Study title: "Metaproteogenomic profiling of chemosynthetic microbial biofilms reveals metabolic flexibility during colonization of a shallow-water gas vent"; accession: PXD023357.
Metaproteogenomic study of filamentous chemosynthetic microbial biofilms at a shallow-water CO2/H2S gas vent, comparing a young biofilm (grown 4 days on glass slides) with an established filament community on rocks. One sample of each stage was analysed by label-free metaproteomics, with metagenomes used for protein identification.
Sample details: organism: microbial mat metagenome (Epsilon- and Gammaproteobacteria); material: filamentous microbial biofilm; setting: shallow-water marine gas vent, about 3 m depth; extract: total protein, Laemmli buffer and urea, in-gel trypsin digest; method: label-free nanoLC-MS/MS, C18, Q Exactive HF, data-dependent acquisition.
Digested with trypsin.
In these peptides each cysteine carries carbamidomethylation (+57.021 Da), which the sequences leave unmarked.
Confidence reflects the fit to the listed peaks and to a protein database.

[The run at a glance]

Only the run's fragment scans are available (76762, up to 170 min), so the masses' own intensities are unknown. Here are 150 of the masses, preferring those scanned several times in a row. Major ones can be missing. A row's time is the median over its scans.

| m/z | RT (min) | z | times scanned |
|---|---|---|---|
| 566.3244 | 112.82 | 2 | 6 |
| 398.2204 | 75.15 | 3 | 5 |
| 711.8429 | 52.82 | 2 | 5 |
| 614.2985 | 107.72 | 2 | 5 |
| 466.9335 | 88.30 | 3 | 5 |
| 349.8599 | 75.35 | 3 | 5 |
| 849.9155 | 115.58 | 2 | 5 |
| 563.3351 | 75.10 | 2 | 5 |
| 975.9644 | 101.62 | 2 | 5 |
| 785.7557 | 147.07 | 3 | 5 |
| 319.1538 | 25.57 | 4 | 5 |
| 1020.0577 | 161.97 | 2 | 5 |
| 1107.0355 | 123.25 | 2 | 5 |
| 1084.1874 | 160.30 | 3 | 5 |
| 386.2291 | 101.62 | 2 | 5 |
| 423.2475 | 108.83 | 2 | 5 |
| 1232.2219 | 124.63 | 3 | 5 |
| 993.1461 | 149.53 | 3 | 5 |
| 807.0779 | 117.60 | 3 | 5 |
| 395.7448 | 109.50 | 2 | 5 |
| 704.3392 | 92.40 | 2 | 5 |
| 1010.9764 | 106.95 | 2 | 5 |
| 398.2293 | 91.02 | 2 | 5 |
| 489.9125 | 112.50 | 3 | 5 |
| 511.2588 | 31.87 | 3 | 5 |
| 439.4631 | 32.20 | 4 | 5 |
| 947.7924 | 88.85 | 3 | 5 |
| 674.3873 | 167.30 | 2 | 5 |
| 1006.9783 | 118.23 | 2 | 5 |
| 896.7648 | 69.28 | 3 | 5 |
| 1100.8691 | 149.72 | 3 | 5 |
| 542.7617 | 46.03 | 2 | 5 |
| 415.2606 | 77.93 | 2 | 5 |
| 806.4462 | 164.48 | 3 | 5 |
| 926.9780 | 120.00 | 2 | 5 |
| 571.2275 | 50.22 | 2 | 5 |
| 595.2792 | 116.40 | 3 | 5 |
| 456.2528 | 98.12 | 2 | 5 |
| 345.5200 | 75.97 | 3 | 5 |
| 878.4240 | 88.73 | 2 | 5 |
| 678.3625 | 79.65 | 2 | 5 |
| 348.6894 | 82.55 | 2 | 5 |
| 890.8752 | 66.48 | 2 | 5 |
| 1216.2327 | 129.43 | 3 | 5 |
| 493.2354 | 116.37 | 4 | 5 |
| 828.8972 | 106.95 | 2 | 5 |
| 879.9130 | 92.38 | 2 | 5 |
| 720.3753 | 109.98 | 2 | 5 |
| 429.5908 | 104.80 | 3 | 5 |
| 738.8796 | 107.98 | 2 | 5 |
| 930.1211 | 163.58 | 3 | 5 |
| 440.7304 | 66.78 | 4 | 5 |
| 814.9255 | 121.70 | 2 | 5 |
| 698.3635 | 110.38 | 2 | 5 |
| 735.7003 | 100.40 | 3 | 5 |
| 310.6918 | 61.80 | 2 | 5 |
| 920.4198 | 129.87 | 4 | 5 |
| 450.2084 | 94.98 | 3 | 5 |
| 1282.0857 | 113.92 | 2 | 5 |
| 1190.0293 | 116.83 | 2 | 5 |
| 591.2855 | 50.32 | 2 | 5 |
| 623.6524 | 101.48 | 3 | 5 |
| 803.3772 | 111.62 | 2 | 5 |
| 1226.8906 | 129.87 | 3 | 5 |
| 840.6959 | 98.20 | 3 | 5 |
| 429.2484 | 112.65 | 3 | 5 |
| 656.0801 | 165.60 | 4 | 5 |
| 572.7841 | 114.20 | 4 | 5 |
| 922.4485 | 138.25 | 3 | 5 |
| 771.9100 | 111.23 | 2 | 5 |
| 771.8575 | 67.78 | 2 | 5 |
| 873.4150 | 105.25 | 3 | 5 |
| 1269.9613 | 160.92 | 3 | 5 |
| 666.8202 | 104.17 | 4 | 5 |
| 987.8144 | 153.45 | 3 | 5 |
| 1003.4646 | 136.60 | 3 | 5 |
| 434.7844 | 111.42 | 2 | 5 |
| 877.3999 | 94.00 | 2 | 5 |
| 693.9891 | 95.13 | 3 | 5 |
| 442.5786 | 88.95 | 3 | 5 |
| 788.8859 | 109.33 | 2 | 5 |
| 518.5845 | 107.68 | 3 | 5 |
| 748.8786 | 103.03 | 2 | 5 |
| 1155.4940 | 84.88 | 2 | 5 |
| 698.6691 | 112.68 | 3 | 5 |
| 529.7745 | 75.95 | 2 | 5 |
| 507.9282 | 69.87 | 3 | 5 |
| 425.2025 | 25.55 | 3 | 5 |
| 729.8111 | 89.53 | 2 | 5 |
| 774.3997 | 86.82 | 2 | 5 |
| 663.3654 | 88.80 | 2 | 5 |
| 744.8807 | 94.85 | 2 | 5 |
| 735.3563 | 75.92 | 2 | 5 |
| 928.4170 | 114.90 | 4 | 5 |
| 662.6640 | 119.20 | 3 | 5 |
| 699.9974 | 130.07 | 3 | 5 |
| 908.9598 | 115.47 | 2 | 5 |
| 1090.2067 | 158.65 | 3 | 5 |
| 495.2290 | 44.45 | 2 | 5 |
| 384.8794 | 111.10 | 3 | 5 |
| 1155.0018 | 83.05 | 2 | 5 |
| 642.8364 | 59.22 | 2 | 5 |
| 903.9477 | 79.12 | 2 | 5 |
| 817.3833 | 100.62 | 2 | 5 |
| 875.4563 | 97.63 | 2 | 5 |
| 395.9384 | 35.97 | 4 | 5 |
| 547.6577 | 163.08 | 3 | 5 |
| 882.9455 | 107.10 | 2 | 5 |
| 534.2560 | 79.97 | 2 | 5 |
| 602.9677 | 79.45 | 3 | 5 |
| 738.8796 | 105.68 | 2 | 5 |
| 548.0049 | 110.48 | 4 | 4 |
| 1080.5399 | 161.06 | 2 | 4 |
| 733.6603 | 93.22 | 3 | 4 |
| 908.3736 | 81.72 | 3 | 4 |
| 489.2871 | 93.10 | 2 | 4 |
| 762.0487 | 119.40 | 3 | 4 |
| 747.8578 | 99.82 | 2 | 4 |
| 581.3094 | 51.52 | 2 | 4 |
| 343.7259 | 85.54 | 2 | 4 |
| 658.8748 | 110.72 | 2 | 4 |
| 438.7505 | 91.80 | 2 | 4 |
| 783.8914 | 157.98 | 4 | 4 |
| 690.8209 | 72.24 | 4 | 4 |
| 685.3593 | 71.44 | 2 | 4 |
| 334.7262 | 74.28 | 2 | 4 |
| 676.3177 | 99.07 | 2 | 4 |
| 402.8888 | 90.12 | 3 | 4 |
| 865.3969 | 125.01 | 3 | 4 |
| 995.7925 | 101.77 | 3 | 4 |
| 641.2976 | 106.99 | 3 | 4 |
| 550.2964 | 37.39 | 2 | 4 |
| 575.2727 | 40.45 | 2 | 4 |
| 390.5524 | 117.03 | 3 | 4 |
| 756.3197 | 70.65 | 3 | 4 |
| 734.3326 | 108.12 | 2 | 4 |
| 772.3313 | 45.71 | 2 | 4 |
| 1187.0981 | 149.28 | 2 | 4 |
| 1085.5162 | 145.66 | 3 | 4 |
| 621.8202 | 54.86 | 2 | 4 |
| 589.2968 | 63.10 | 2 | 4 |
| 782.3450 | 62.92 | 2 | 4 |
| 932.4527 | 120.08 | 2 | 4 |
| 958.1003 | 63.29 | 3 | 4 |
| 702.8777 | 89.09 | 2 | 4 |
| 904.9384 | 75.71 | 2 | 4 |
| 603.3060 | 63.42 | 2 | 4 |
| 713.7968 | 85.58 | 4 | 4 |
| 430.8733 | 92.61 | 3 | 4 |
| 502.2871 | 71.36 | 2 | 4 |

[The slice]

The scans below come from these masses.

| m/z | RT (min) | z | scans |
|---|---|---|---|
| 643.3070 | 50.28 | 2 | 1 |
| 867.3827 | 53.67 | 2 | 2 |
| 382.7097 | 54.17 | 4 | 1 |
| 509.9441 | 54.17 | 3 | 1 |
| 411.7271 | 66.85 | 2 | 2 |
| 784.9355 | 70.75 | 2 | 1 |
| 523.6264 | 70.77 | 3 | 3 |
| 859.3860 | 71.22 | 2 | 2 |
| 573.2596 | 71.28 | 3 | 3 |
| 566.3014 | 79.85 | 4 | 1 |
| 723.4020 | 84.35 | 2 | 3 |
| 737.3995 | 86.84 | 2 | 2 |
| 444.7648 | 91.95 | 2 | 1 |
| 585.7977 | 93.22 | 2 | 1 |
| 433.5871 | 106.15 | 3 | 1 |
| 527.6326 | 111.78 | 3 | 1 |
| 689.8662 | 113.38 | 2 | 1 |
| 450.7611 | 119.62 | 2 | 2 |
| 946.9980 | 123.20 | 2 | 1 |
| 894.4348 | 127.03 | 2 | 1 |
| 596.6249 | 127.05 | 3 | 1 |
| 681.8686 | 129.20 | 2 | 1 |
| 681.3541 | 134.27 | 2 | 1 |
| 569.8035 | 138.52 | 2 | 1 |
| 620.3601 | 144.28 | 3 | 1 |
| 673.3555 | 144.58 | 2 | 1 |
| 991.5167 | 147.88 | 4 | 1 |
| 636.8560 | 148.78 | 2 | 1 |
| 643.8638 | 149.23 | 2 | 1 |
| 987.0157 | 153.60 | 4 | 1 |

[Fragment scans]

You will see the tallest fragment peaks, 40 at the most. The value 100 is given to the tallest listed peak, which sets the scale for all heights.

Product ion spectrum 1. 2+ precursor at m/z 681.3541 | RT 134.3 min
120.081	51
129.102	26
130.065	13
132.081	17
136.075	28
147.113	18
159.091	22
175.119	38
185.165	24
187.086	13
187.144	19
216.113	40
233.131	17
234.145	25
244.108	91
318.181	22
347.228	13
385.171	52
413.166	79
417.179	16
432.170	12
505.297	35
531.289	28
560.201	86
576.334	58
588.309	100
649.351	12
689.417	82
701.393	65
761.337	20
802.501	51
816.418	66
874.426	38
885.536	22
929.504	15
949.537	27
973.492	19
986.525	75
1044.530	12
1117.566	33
Best hit: [Gln->pyro-Glu]-QSDVM[Oxidation]ILAGTLSK (prob. 99%)
Peak identities:
147.113: y1
234.145: y2
347.228: y3
505.297: y5
576.334: y6
689.417: y7
802.501: y8
949.537: y9
413.166: b4
560.201: b5
129.102: y1-H2O
885.536: y9-CH4SO
385.171: a4
649.351: precursor-CH4SO^2

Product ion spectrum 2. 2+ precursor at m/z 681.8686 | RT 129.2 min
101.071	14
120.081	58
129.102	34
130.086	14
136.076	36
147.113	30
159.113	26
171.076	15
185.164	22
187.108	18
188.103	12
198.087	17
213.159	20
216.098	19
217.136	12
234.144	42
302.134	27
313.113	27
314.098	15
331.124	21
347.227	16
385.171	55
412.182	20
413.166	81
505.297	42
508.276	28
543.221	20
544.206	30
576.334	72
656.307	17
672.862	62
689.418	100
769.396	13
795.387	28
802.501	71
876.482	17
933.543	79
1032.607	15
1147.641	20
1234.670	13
Relative to scan 1, the neutral mass is about 1.03 Da heavier. Recurring here: scan 1's y1, y2, y3, y5, y6, y7 and y8.
Best hit: QSDVMILAGTLSK (prob. 99%)
Peak identities:
147.113: y1
234.144: y2
347.227: y3
505.297: y5
576.334: y6
689.418: y7
802.501: y8
933.543: y9
1032.607: y10
1147.641: y11
1234.670: y12
216.098: b2
331.124: b3
129.102: y1-H2O
130.086: y1-NH3
198.087: b2-H2O
313.113: b3-H2O
314.098: b3-NH3
412.182: b4-H2O
413.166: b4-NH3
543.221: b5-H2O
544.206: b5-NH3
656.307: b6-H2O
769.396: b7-H2O
101.071: a1
188.103: a2
672.862: precursor-H2O^2
302.134: internal SDV

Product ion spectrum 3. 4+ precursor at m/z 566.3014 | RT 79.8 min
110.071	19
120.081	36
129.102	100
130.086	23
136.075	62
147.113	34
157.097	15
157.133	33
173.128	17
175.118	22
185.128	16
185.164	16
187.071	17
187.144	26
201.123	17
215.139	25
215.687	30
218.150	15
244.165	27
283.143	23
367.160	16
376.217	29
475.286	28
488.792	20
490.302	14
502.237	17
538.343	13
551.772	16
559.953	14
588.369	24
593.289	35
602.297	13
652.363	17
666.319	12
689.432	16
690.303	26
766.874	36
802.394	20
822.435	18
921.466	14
Best hit: ERLESHHNVTITDAALVSAAK (prob. 99%)
Peak identities:
147.113: y1
218.150: y2
376.217: y4
475.286: y5
588.369: y6
502.237: b8^2
551.772: b9^2
602.297: b10^2
766.874: b13^2
802.394: b14^2
129.102: y1-H2O
130.086: y1-NH3
201.123: y2-NH3
593.289: b10-H2O^2
110.071: immonium H

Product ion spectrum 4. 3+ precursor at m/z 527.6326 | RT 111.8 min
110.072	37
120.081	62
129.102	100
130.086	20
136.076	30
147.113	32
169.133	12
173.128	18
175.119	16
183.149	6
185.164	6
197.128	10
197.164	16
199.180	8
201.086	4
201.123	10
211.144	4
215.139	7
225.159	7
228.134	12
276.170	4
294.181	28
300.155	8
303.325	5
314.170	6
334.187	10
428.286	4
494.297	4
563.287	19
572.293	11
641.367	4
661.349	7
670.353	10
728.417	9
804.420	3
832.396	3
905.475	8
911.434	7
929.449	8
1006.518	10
Best hit: KLPVHTTYFTVFK (prob. 99%)
Peak identities:
147.113: y1
294.181: y2
197.128: y3^2
494.297: y4
641.367: y5
804.420: y6
905.475: y7
1006.518: y8
572.293: y9^2
670.353: y11^2
129.102: y1-H2O
130.086: y1-NH3
276.170: y2-H2O
563.287: y9-H2O^2
661.349: y11-H2O^2
225.159: b2-NH3
211.144: b4-NH3^2
173.128: internal TV-CO
201.123: internal TV
334.187: internal PVH
110.072: immonium H
120.081: immonium F
136.076: immonium Y

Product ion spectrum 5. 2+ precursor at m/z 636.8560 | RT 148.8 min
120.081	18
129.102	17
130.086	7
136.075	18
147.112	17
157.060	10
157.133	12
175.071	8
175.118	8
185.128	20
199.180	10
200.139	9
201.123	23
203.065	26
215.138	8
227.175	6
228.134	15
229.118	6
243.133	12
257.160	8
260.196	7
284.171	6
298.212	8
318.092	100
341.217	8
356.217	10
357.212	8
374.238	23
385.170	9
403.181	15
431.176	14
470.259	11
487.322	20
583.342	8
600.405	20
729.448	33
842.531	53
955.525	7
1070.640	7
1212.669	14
Best hit: SDDILEILNIK (prob. 99%)
Peak identities:
147.112: y1
260.196: y2
374.238: y3
487.322: y4
600.405: y5
729.448: y6
842.531: y7
1070.640: y9
203.065: b2
318.092: b3
431.176: b4
129.102: y1-H2O
130.086: y1-NH3
357.212: y3-NH3
175.071: a2
403.181: a4
199.180: internal IL-CO
200.139: internal LN-CO
201.123: internal DI-CO
215.138: internal LE-CO
227.175: internal IL
228.134: internal LN
229.118: internal DI
243.133: internal LE
341.217: internal ILN
356.217: internal ILE
470.259: internal EILN

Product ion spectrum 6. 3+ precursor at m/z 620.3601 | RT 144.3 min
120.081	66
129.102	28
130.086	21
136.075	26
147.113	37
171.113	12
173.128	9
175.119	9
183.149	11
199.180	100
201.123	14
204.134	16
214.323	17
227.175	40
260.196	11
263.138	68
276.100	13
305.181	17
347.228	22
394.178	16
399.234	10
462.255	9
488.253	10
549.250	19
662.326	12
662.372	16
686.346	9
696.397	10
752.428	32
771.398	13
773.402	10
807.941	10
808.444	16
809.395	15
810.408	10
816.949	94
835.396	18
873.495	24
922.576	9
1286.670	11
Best hit: LIELRPSLFQSLDSLK (prob. 99%)
Peak identities:
147.113: y1
260.196: y2
347.228: y3
462.255: y4
662.372: y6
752.428: y13^2
816.949: y14^2
873.495: y15^2
227.175: b2
922.576: b8
129.102: y1-H2O
130.086: y1-NH3
773.402: y7-NH3
807.941: y14-H2O^2
808.444: y14-NH3^2
199.180: a2
173.128: internal SL-CO
201.123: internal SL
399.234: internal ELR
120.081: immonium F

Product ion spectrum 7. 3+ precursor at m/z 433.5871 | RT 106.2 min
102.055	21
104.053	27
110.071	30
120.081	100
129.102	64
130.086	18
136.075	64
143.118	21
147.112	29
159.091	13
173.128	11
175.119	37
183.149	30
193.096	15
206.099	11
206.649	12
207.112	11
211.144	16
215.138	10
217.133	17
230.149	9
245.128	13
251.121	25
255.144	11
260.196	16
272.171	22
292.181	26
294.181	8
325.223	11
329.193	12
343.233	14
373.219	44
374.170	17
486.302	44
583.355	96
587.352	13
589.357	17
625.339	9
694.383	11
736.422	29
Best hit: TKLPFEPITPR (prob. 99%)
Peak identities:
175.119: y1
272.171: y2
373.219: y3
486.302: y4
583.355: y5
292.181: y5^2
230.149: b2
343.233: b3
587.352: b5
294.181: b5^2
255.144: y2-NH3
694.383: y6-H2O
325.223: b3-H2O
183.149: internal LP-CO
211.144: internal LP
215.138: internal IT
217.133: internal PF-CO
245.128: internal PF
374.170: internal PFE
102.055: immonium E
120.081: immonium F

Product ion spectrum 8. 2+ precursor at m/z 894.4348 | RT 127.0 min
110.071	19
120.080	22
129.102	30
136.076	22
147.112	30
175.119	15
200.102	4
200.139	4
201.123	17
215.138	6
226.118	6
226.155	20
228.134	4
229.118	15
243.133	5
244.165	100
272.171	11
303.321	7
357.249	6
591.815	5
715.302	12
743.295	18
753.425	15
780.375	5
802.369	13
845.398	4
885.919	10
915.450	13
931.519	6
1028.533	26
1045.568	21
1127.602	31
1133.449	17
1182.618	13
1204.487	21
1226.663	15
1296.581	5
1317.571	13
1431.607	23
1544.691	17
Best hit: VEDDFHNFEALNLPK (prob. 99%)
Peak identities:
147.112: y1
244.165: y2
357.249: y3
931.519: y8
1045.568: y9
1182.618: y10
591.815: y10^2
780.375: y13^2
229.118: b2
743.295: b6
1133.449: b9
1204.487: b10
1317.571: b11
1431.607: b12
1544.691: b13
129.102: y1-H2O
226.155: y2-H2O
1028.533: y9-NH3
201.123: a2
715.302: a6
885.919: precursor-NH3^2
200.139: internal LN-CO
228.134: internal LN
110.071: immonium H
120.080: immonium F

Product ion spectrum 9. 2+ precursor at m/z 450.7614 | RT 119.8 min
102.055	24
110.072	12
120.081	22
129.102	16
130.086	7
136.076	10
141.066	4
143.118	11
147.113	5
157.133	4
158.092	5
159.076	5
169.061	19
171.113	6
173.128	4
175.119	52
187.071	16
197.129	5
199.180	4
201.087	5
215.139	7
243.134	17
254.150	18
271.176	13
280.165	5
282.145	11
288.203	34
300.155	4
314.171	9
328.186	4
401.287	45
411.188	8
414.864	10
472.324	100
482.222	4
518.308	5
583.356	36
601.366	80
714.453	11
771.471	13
Best hit: EGLEALLR (prob. 98%)
Peak identities:
175.119: y1
288.203: y2
401.287: y3
472.324: y4
601.366: y5
714.453: y6
771.471: y7
187.071: b2
300.155: b3
158.092: y1-NH3
271.176: y2-NH3
583.356: y5-H2O
169.061: b2-H2O
282.145: b3-H2O
411.188: b4-H2O
482.222: b5-H2O
102.055: a1
159.076: a2
143.118: internal GL-CO
171.113: internal GL
201.087: internal EA
215.139: internal LE-CO
243.134: internal LE
314.171: internal LEA

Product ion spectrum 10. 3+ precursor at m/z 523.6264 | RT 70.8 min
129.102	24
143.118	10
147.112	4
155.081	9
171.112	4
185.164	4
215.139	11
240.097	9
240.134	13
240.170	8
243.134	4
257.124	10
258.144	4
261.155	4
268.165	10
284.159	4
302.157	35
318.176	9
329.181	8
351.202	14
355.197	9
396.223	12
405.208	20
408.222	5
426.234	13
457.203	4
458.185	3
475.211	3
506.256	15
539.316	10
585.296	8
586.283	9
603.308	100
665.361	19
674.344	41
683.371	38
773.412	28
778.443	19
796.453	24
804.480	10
Best hit: EKPSVAAIVAPTSGNK (prob. 99%)
Peak identities:
147.112: y1
261.155: y2
318.176: y3
405.208: y4
506.256: y5
603.308: y6
302.157: y6^2
674.344: y7
773.412: y8
258.144: b2
355.197: b3
683.371: b7
796.453: b8
129.102: y1-H2O
585.296: y6-H2O
586.283: y6-NH3
240.134: b2-H2O
665.361: b7-H2O
778.443: b8-H2O
143.118: internal VA-CO
171.112: internal VA
268.165: internal VAP
284.159: internal PSV
329.181: internal SVAA
426.234: internal PSVAA
457.203: internal PTSGN
539.316: internal PSVAAI

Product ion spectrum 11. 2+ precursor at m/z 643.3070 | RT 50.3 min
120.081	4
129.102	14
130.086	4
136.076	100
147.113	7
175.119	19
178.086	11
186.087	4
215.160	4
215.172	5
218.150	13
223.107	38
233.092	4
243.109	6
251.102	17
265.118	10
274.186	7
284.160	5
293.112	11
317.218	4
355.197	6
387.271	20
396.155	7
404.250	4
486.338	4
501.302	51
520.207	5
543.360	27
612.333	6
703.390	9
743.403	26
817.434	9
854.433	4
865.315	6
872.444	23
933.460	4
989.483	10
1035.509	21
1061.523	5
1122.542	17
Best hit: YSYENQPAVSK (prob. 99%)
Peak identities:
147.113: y1
404.250: y4
501.302: y5
743.403: y7
872.444: y8
1035.509: y9
1122.542: y10
251.102: b2
129.102: y1-H2O
130.086: y1-NH3
612.333: y6-NH3
854.433: y8-H2O
233.092: b2-H2O
396.155: b3-H2O
223.107: a2
243.109: internal NQ
265.118: internal YE-CO
293.112: internal YE
355.197: internal PAVS
136.076: immonium Y

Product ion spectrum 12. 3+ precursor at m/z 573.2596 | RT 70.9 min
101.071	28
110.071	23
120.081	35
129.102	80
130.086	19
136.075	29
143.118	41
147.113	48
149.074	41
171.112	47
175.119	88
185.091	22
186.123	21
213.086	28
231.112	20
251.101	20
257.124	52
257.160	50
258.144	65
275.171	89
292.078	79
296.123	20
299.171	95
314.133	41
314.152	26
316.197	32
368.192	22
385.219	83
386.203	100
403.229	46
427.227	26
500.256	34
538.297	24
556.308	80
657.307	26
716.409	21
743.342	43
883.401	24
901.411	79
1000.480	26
Best hit: MCLPDTVGTGADSHTR (prob. 90%)
Peak identities:
175.119: y1
500.256: y4
743.342: y7
901.411: y9
1000.480: y10
657.307: y13^2
292.078: b2
883.401: y9-H2O
258.144: internal TVG
296.123: internal PDT-H2O
314.133: internal PDT
110.071: immonium H

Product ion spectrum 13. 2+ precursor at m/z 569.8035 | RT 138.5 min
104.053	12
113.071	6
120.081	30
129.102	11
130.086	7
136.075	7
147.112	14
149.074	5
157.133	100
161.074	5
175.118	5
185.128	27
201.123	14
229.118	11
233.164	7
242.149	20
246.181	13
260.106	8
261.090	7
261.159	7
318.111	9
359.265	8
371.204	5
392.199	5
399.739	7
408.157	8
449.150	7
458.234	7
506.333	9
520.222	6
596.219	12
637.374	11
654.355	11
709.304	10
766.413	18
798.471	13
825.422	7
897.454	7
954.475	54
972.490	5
Best hit: ALGMEMFIVK (prob. 99%)
Peak identities:
147.112: y1
246.181: y2
359.265: y3
506.333: y4
637.374: y5
766.413: y6
897.454: y7
954.475: y8
185.128: b2
242.149: b3
129.102: y1-H2O
130.086: y1-NH3
157.133: a2
233.164: internal FI-CO
261.090: internal ME
261.159: internal FI
318.111: internal GME
392.199: internal MFI
408.157: internal EMF
449.150: internal GMEM
104.053: immonium M
120.081: immonium F
Probable co-eluting peptide: MQLFTIFGNPVSHSK (3+, m/z 569.30): b2 260.106, y3 371.204, y4 458.234, y6 654.355, y8 825.422, y9 972.490

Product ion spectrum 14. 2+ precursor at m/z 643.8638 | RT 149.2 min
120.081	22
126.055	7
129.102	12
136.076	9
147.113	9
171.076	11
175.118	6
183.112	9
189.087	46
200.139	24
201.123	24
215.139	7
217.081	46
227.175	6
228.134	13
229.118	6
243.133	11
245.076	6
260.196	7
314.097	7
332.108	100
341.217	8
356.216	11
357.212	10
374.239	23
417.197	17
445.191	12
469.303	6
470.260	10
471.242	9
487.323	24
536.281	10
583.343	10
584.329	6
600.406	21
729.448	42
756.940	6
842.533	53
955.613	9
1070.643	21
Best hit: unassigned

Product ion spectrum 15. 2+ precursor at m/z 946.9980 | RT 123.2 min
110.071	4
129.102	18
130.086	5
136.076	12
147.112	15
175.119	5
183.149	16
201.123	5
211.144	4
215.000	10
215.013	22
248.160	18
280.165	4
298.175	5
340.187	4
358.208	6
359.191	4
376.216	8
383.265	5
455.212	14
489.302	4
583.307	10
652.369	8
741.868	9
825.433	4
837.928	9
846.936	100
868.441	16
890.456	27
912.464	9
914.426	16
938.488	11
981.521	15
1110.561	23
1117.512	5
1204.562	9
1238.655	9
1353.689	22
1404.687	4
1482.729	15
Best hit: ISPIEDKEISDYLKN[Deamidated]K (prob. 95%)
Peak identities:
147.112: y1
868.441: y7
981.521: y8
1110.561: y9
1238.655: y10
1353.689: y11
1482.729: y12
741.868: y12^2
846.936: y14^2
890.456: y15^2
201.123: b2
298.175: b3
912.464: b8
129.102: y1-H2O
130.086: y1-NH3
837.928: y14-H2O^2
280.165: b3-H2O
938.488: precursor-NH3^2
183.149: internal PI-CO
211.144: internal PI
340.187: internal PIE
455.212: internal PIED
583.307: internal PIEDK
136.076: immonium Y

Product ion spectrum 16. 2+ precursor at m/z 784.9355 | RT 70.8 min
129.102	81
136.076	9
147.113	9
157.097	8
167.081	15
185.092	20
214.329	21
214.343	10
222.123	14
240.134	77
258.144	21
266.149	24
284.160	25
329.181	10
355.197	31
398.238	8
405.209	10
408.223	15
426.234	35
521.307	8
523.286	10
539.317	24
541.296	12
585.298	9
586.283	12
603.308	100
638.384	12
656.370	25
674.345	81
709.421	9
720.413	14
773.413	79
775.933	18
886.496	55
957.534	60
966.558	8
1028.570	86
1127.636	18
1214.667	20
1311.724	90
The same neutral mass as scan 10, at another charge and at about the same time. Recurring here: scan 10's b2, b3, y1, y4, y6, y7 and y8.
Best hit: EKPSVAAIVAPTSGNK (prob. 99%)
Peak identities:
147.113: y1
405.209: y4
603.308: y6
674.345: y7
773.413: y8
886.496: y9
957.534: y10
1028.570: y11
1127.636: y12
1214.667: y13
1311.724: y14
656.370: y14^2
720.413: y15^2
258.144: b2
355.197: b3
541.296: b5
966.558: b10
129.102: y1-H2O
585.298: y6-H2O
586.283: y6-NH3
240.134: b2-H2O
523.286: b5-H2O
775.933: precursor-H2O^2
157.097: internal PS-CO
167.081: internal PS-H2O
185.092: internal PS
266.149: internal PSV-H2O
284.160: internal PSV
329.181: internal SVAA
426.234: internal PSVAA
539.317: internal PSVAAI

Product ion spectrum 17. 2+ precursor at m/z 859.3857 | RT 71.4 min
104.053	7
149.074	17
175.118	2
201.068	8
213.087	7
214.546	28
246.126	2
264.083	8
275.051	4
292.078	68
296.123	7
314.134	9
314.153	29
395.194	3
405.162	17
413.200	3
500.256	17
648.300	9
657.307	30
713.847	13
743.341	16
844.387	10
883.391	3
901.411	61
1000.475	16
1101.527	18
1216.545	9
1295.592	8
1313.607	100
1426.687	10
The same neutral mass as scan 12, in a different charge state and at about the same time. Shared peaks include that scan's b2, y1, y4, y7, y9, y10 and y13^2.
Best hit: MCLPDTVGTGADSHTR (prob. 99%)
Peak identities:
175.118: y1
500.256: y4
743.341: y7
844.387: y8
901.411: y9
1000.475: y10
1101.527: y11
1216.545: y12
1313.607: y13
657.307: y13^2
1426.687: y14
713.847: y14^2
292.078: b2
405.162: b3
883.391: y9-H2O
1295.592: y13-H2O
648.300: y13-H2O^2
264.083: a2
213.087: internal PD
296.123: internal PDT-H2O
314.134: internal PDT
413.200: internal PDTV
104.053: immonium M

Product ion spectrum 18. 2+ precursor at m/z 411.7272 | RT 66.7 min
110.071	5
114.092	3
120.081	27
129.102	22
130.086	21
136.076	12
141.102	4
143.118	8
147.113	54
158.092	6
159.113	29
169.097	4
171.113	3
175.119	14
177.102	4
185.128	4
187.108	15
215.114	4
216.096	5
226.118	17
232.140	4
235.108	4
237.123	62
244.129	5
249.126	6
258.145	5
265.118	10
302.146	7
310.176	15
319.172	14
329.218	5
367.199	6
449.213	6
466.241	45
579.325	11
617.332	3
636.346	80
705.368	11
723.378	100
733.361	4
Best hit: VSGLFSGR (prob. 99%)
Peak identities:
175.119: y1
232.140: y2
319.172: y3
466.241: y4
579.325: y5
636.346: y6
723.378: y7
187.108: b2
244.129: b3
158.092: y1-NH3
215.114: y2-NH3
302.146: y3-NH3
449.213: y4-NH3
705.368: y7-H2O
169.097: b2-H2O
226.118: b3-H2O
159.113: a2
143.118: internal GL-CO
171.113: internal GL
235.108: internal FS
258.145: internal SGL
120.081: immonium F

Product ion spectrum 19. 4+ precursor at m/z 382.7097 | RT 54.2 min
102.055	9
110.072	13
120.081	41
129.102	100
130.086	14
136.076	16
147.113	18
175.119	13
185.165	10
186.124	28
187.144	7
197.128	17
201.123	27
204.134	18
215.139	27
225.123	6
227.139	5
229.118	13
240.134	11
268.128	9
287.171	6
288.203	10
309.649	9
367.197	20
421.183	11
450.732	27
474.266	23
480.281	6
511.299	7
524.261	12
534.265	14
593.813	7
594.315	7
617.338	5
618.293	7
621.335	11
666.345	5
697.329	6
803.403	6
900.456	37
Best hit: VELTGKPGEHIYGK (prob. 99%)
Peak identities:
147.113: y1
204.134: y2
367.197: y3
480.281: y4
617.338: y5
803.403: y7
900.456: y8
450.732: y8^2
593.813: y11^2
229.118: b2
129.102: y1-H2O
130.086: y1-NH3
186.124: y2-H2O
201.123: a2
287.171: internal TGK
421.183: internal PGEH
534.265: internal PGEHI
697.329: internal PGEHIY
102.055: immonium E
110.072: immonium H
136.076: immonium Y
594.315: y11^2 isotope

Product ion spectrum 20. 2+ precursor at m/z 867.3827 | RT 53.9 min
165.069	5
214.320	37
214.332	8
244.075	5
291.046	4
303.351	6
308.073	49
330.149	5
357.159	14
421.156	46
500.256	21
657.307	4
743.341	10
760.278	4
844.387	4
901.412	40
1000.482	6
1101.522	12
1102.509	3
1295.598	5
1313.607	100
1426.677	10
Relative to scan 12, the neutral mass is about 15.99 Da heavier. The peaks in common include that scan's y4, y7, y9, y10 and y13^2. Shifted by that mass: that scan's b2 to 308.073.
Best hit: M[Oxidation]CLPDTVGTGADSHTR (prob. 99%)
Peak identities:
500.256: y4
743.341: y7
844.387: y8
901.412: y9
1000.482: y10
1101.522: y11
1313.607: y13
657.307: y13^2
1426.677: y14
308.073: b2
421.156: b3
1295.598: y13-H2O
244.075: b2-CH4SO
357.159: b3-CH4SO

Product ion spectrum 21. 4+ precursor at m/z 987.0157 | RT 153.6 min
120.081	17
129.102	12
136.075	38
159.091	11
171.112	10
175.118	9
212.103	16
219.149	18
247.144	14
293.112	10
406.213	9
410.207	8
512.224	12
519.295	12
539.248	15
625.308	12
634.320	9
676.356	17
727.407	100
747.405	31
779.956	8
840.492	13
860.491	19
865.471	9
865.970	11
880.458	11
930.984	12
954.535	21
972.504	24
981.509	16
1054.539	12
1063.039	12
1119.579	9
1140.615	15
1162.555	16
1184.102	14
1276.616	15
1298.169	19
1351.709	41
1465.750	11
Best hit: AVVGKPERPTPIFSSYMTYLELNPNWNIPENLVR (prob. 45%); else AVVGKPERPTPLFSSYMTYIELNPNWNIPENLVR (prob. 45%)
These differ only by I and L, which have the same mass.
Peak identities, taking the likeliest candidate:
175.118: y1
727.407: y6
840.492: y7
954.535: y8
1140.615: y9
1351.709: y11
676.356: y11^2
1465.750: y12
171.112: b2
865.471: b16^2
930.984: b17^2
981.509: b18^2
1063.039: b19^2
1119.579: b20^2
1184.102: b21^2
219.149: b5-H2O^2
972.504: b18-H2O^2
212.103: internal NP
512.224: internal NPNW
625.308: internal PNWNI
120.081: immonium F
136.075: immonium Y
159.091: immonium W
865.970: b16^2 isotope

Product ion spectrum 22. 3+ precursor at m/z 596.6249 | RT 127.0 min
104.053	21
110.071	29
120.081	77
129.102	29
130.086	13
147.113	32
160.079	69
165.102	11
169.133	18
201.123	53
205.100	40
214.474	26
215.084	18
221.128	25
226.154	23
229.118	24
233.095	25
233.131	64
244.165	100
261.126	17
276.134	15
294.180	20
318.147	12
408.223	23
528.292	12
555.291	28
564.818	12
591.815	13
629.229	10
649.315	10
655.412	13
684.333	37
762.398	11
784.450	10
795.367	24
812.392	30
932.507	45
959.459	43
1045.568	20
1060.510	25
Same neutral mass as scan 8, at another charge and at about the same time. Shared peaks include scan 8's b2, y1, y2, y9 and y10^2.
Best hit: VEDDFHNFEALNLPK (prob. 99%)
Peak identities:
147.113: y1
244.165: y2
655.412: y6
784.450: y7
1045.568: y9
591.815: y10^2
229.118: b2
129.102: y1-H2O
130.086: y1-NH3
226.154: y2-H2O
201.123: a2
110.071: immonium H
120.081: immonium F

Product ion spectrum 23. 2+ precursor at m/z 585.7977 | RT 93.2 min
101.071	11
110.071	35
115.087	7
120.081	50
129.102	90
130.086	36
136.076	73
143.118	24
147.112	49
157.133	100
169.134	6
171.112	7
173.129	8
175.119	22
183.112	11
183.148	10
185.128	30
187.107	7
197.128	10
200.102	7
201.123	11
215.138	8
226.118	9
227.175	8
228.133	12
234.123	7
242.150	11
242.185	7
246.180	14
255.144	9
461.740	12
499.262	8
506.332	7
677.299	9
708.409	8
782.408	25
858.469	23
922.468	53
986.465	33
Relative to scan 13, the neutral mass is about 31.99 Da heavier. The peaks in common include that scan's b2, b3, y1, y2 and y4. Moved by the same mass: that scan's y8 to 986.465.
Best hit: ALGM[Oxidation]EM[Oxidation]FIVK (prob. 99%)
Peak identities:
147.112: y1
246.180: y2
506.332: y4
782.408: y6
986.465: y8
185.128: b2
242.150: b3
129.102: y1-H2O
130.086: y1-NH3
922.468: y8-CH4SO
157.133: a2
143.118: internal LG-CO
171.112: internal LG
120.081: immonium F

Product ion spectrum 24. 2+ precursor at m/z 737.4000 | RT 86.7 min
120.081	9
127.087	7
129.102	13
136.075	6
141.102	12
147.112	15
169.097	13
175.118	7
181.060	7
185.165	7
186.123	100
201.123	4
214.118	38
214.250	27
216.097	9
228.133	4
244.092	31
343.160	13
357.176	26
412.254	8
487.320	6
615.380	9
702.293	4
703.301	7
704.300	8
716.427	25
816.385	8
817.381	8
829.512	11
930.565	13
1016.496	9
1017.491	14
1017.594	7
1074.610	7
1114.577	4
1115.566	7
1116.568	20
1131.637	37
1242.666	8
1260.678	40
Best hit: NVEGGSTLTQQLVK (prob. 99%)
Peak identities:
147.112: y1
487.320: y4
615.380: y5
716.427: y6
829.512: y7
930.565: y8
1017.594: y9
1074.610: y10
1131.637: y11
1260.678: y12
214.118: b2
343.160: b3
129.102: y1-H2O
1242.666: y12-H2O
186.123: a2
244.092: internal EGG

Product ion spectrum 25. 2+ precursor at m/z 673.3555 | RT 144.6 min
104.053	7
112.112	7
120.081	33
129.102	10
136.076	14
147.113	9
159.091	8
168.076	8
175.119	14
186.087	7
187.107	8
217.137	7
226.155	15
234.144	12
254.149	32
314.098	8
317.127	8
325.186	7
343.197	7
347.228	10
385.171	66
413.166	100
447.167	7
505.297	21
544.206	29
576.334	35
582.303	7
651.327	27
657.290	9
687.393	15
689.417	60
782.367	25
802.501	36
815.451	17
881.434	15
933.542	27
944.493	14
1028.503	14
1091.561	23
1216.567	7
Against scan 1, the neutral mass is about 16.00 Da lighter. Recurring here: that scan's b4, y1, y2, y3, y5, y6, y7 and y8. Moved by the same mass: scan 1's b5 to 544.206, y9 to 933.542.
Best hit: [Gln->pyro-Glu]-QSDVMILAGTLSK (prob. 99%)
Peak identities:
147.113: y1
234.144: y2
347.228: y3
505.297: y5
576.334: y6
689.417: y7
802.501: y8
933.542: y9
314.098: b3
413.166: b4
544.206: b5
657.290: b6
129.102: y1-H2O
385.171: a4
343.197: internal LAGT
104.053: immonium M

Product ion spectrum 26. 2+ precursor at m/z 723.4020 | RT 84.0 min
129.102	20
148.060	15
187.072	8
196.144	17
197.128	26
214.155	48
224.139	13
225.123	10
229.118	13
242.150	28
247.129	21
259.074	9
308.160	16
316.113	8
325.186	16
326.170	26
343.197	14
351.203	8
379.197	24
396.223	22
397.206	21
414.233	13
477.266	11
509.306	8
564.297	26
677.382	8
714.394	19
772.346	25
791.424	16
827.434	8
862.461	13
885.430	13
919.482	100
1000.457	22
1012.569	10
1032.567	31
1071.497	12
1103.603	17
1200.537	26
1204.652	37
Best hit: QLTAIGANISGTTAK (prob. 99%)
Peak identities:
477.266: y5
564.297: y6
677.382: y7
791.424: y8
862.461: y9
919.482: y10
1032.567: y11
1103.603: y12
1204.652: y13
242.150: b2
343.197: b3
414.233: b4
129.102: y1-H2O
224.139: b2-H2O
225.123: b2-NH3
325.186: b3-H2O
326.170: b3-NH3
397.206: b4-NH3
509.306: b5-H2O
214.155: a2
714.394: precursor-H2O^2

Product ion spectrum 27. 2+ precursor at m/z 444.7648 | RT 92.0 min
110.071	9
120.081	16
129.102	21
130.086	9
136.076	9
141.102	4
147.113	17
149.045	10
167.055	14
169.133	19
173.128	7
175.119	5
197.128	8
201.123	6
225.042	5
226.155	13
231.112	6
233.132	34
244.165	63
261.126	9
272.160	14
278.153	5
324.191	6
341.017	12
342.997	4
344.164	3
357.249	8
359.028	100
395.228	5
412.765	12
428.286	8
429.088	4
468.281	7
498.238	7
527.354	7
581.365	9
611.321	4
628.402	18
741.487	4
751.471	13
Best hit: M[Oxidation]LTVALPK (prob. 99%)
Peak identities:
147.113: y1
244.165: y2
357.249: y3
428.286: y4
527.354: y5
628.402: y6
741.487: y7
261.126: b2
129.102: y1-H2O
130.086: y1-NH3
226.155: y2-H2O
197.128: b2-CH4SO
344.164: b3-H2O
468.281: b5-CH4SO
581.365: b6-CH4SO
233.132: a2
412.765: precursor-CH4SO^2
272.160: internal TVA

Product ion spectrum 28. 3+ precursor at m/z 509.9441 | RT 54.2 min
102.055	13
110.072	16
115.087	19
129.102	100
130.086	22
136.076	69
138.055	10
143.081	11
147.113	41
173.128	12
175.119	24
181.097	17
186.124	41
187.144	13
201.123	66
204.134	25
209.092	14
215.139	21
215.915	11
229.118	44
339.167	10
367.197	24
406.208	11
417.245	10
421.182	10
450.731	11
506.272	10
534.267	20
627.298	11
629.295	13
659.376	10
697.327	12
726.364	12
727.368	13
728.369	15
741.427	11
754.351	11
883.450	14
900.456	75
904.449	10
The same neutral mass as scan 19, in a different charge state and at about the same time. Recurring here: scan 19's b2, y1, y2, y3, y8 and y8^2.
Best hit: VELTGKPGEHIYGK (prob. 90%)
Peak identities:
147.113: y1
204.134: y2
367.197: y3
900.456: y8
450.731: y8^2
229.118: b2
129.102: y1-H2O
130.086: y1-NH3
186.124: y2-H2O
728.369: y6-H2O
201.123: a2
187.144: internal LT-CO
215.139: internal LT
421.182: internal PGEH
534.267: internal PGEHI
697.327: internal PGEHIY
102.055: immonium E
110.072: immonium H
136.076: immonium Y

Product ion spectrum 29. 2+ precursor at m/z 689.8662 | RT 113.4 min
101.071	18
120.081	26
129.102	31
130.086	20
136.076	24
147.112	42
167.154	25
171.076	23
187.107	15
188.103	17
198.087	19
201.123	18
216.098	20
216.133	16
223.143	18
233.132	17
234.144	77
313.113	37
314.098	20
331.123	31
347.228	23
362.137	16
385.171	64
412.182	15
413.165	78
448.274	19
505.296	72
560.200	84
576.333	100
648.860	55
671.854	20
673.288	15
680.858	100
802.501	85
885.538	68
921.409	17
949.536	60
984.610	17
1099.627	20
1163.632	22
Against scan 2, the neutral mass is about 16.00 Da heavier. The peaks in common include scan 2's b2, b3, y1, y2, y3, y5, y6 and y8. Shifted by that mass: scan 2's y9 to 949.536, y11 to 1163.632.
Best hit: QSDVM[Oxidation]ILAGTLSK (prob. 99%)
Peak identities:
147.112: y1
234.144: y2
347.228: y3
448.274: y4
505.296: y5
576.333: y6
802.501: y8
949.536: y9
1163.632: y11
216.098: b2
331.123: b3
129.102: y1-H2O
130.086: y1-NH3
216.133: y2-H2O
885.538: y9-CH4SO
984.610: y10-CH4SO
1099.627: y11-CH4SO
198.087: b2-H2O
313.113: b3-H2O
314.098: b3-NH3
412.182: b4-H2O
413.165: b4-NH3
560.200: b5-NH3
673.288: b6-NH3
101.071: a1
188.103: a2
680.858: precursor-H2O^2
201.123: internal LS
362.137: internal DVM[Oxidation]

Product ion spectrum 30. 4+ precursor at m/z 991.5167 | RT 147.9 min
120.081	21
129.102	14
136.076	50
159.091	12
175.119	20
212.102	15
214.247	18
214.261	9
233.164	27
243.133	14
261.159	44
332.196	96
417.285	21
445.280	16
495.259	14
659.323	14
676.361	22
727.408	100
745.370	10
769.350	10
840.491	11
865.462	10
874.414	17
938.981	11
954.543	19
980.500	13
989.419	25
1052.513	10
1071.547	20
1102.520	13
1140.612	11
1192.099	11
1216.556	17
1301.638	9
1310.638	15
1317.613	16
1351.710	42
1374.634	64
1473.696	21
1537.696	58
Best hit: AVVGKPERPTPIFSSYM[Oxidation]TYLELNPNWNIPENLVR picked at isotope +2 (prob. 85%)
Peak identities:
175.119: y1
727.408: y6
840.491: y7
954.543: y8
1140.612: y9
1351.710: y11
676.361: y11^2
865.462: b16^2
938.981: b17^2
1192.099: b21^2
332.196: b7-H2O^2
980.500: b18-H2O^2
212.102: internal NP
233.164: internal IF-CO
243.133: internal LE
261.159: internal IF
120.081: immonium F
136.076: immonium Y
159.091: immonium W

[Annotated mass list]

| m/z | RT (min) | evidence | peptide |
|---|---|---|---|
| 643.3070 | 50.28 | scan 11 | YSYENQPAVSK |
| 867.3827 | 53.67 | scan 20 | M[Oxidation]CLPDTVGTGADSHTR |
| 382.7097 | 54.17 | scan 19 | VELTGKPGEHIYGK |
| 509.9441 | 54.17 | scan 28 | VELTGKPGEHIYGK |
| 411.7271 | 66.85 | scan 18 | VSGLFSGR |
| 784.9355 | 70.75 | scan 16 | EKPSVAAIVAPTSGNK |
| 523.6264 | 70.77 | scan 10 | EKPSVAAIVAPTSGNK |
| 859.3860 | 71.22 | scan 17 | MCLPDTVGTGADSHTR |
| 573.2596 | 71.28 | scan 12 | MCLPDTVGTGADSHTR |
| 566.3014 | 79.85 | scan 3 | ERLESHHNVTITDAALVSAAK |
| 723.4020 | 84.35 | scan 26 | QLTAIGANISGTTAK |
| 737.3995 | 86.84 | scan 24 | NVEGGSTLTQQLVK |
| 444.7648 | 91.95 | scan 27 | M[Oxidation]LTVALPK |
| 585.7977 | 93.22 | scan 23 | ALGM[Oxidation]EM[Oxidation]FIVK |
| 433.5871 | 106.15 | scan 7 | TKLPFEPITPR |
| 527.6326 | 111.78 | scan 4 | KLPVHTTYFTVFK |
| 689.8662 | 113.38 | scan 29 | QSDVM[Oxidation]ILAGTLSK |
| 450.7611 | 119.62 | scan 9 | EGLEALLR |
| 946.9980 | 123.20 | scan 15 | ISPIEDKEISDYLKN[Deamidated]K |
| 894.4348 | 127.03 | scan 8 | VEDDFHNFEALNLPK |
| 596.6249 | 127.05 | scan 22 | VEDDFHNFEALNLPK |
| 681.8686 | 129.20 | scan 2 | QSDVMILAGTLSK |
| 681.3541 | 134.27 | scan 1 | [Gln->pyro-Glu]-QSDVM[Oxidation]ILAGTLSK |
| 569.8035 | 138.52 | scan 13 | ALGMEMFIVK |
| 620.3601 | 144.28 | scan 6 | LIELRPSLFQSLDSLK |
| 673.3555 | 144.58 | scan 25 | [Gln->pyro-Glu]-QSDVMILAGTLSK |
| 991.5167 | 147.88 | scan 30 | AVVGKPERPTPIFSSYM[Oxidation]TYLELNPNWNIPENLVR picked at isotope +2 |
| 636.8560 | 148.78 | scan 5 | SDDILEILNIK |
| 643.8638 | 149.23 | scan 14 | unknown |
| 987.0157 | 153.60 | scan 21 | AVVGKPERPTPIFSSYMTYLELNPNWNIPENLVR (I or L uncertain) |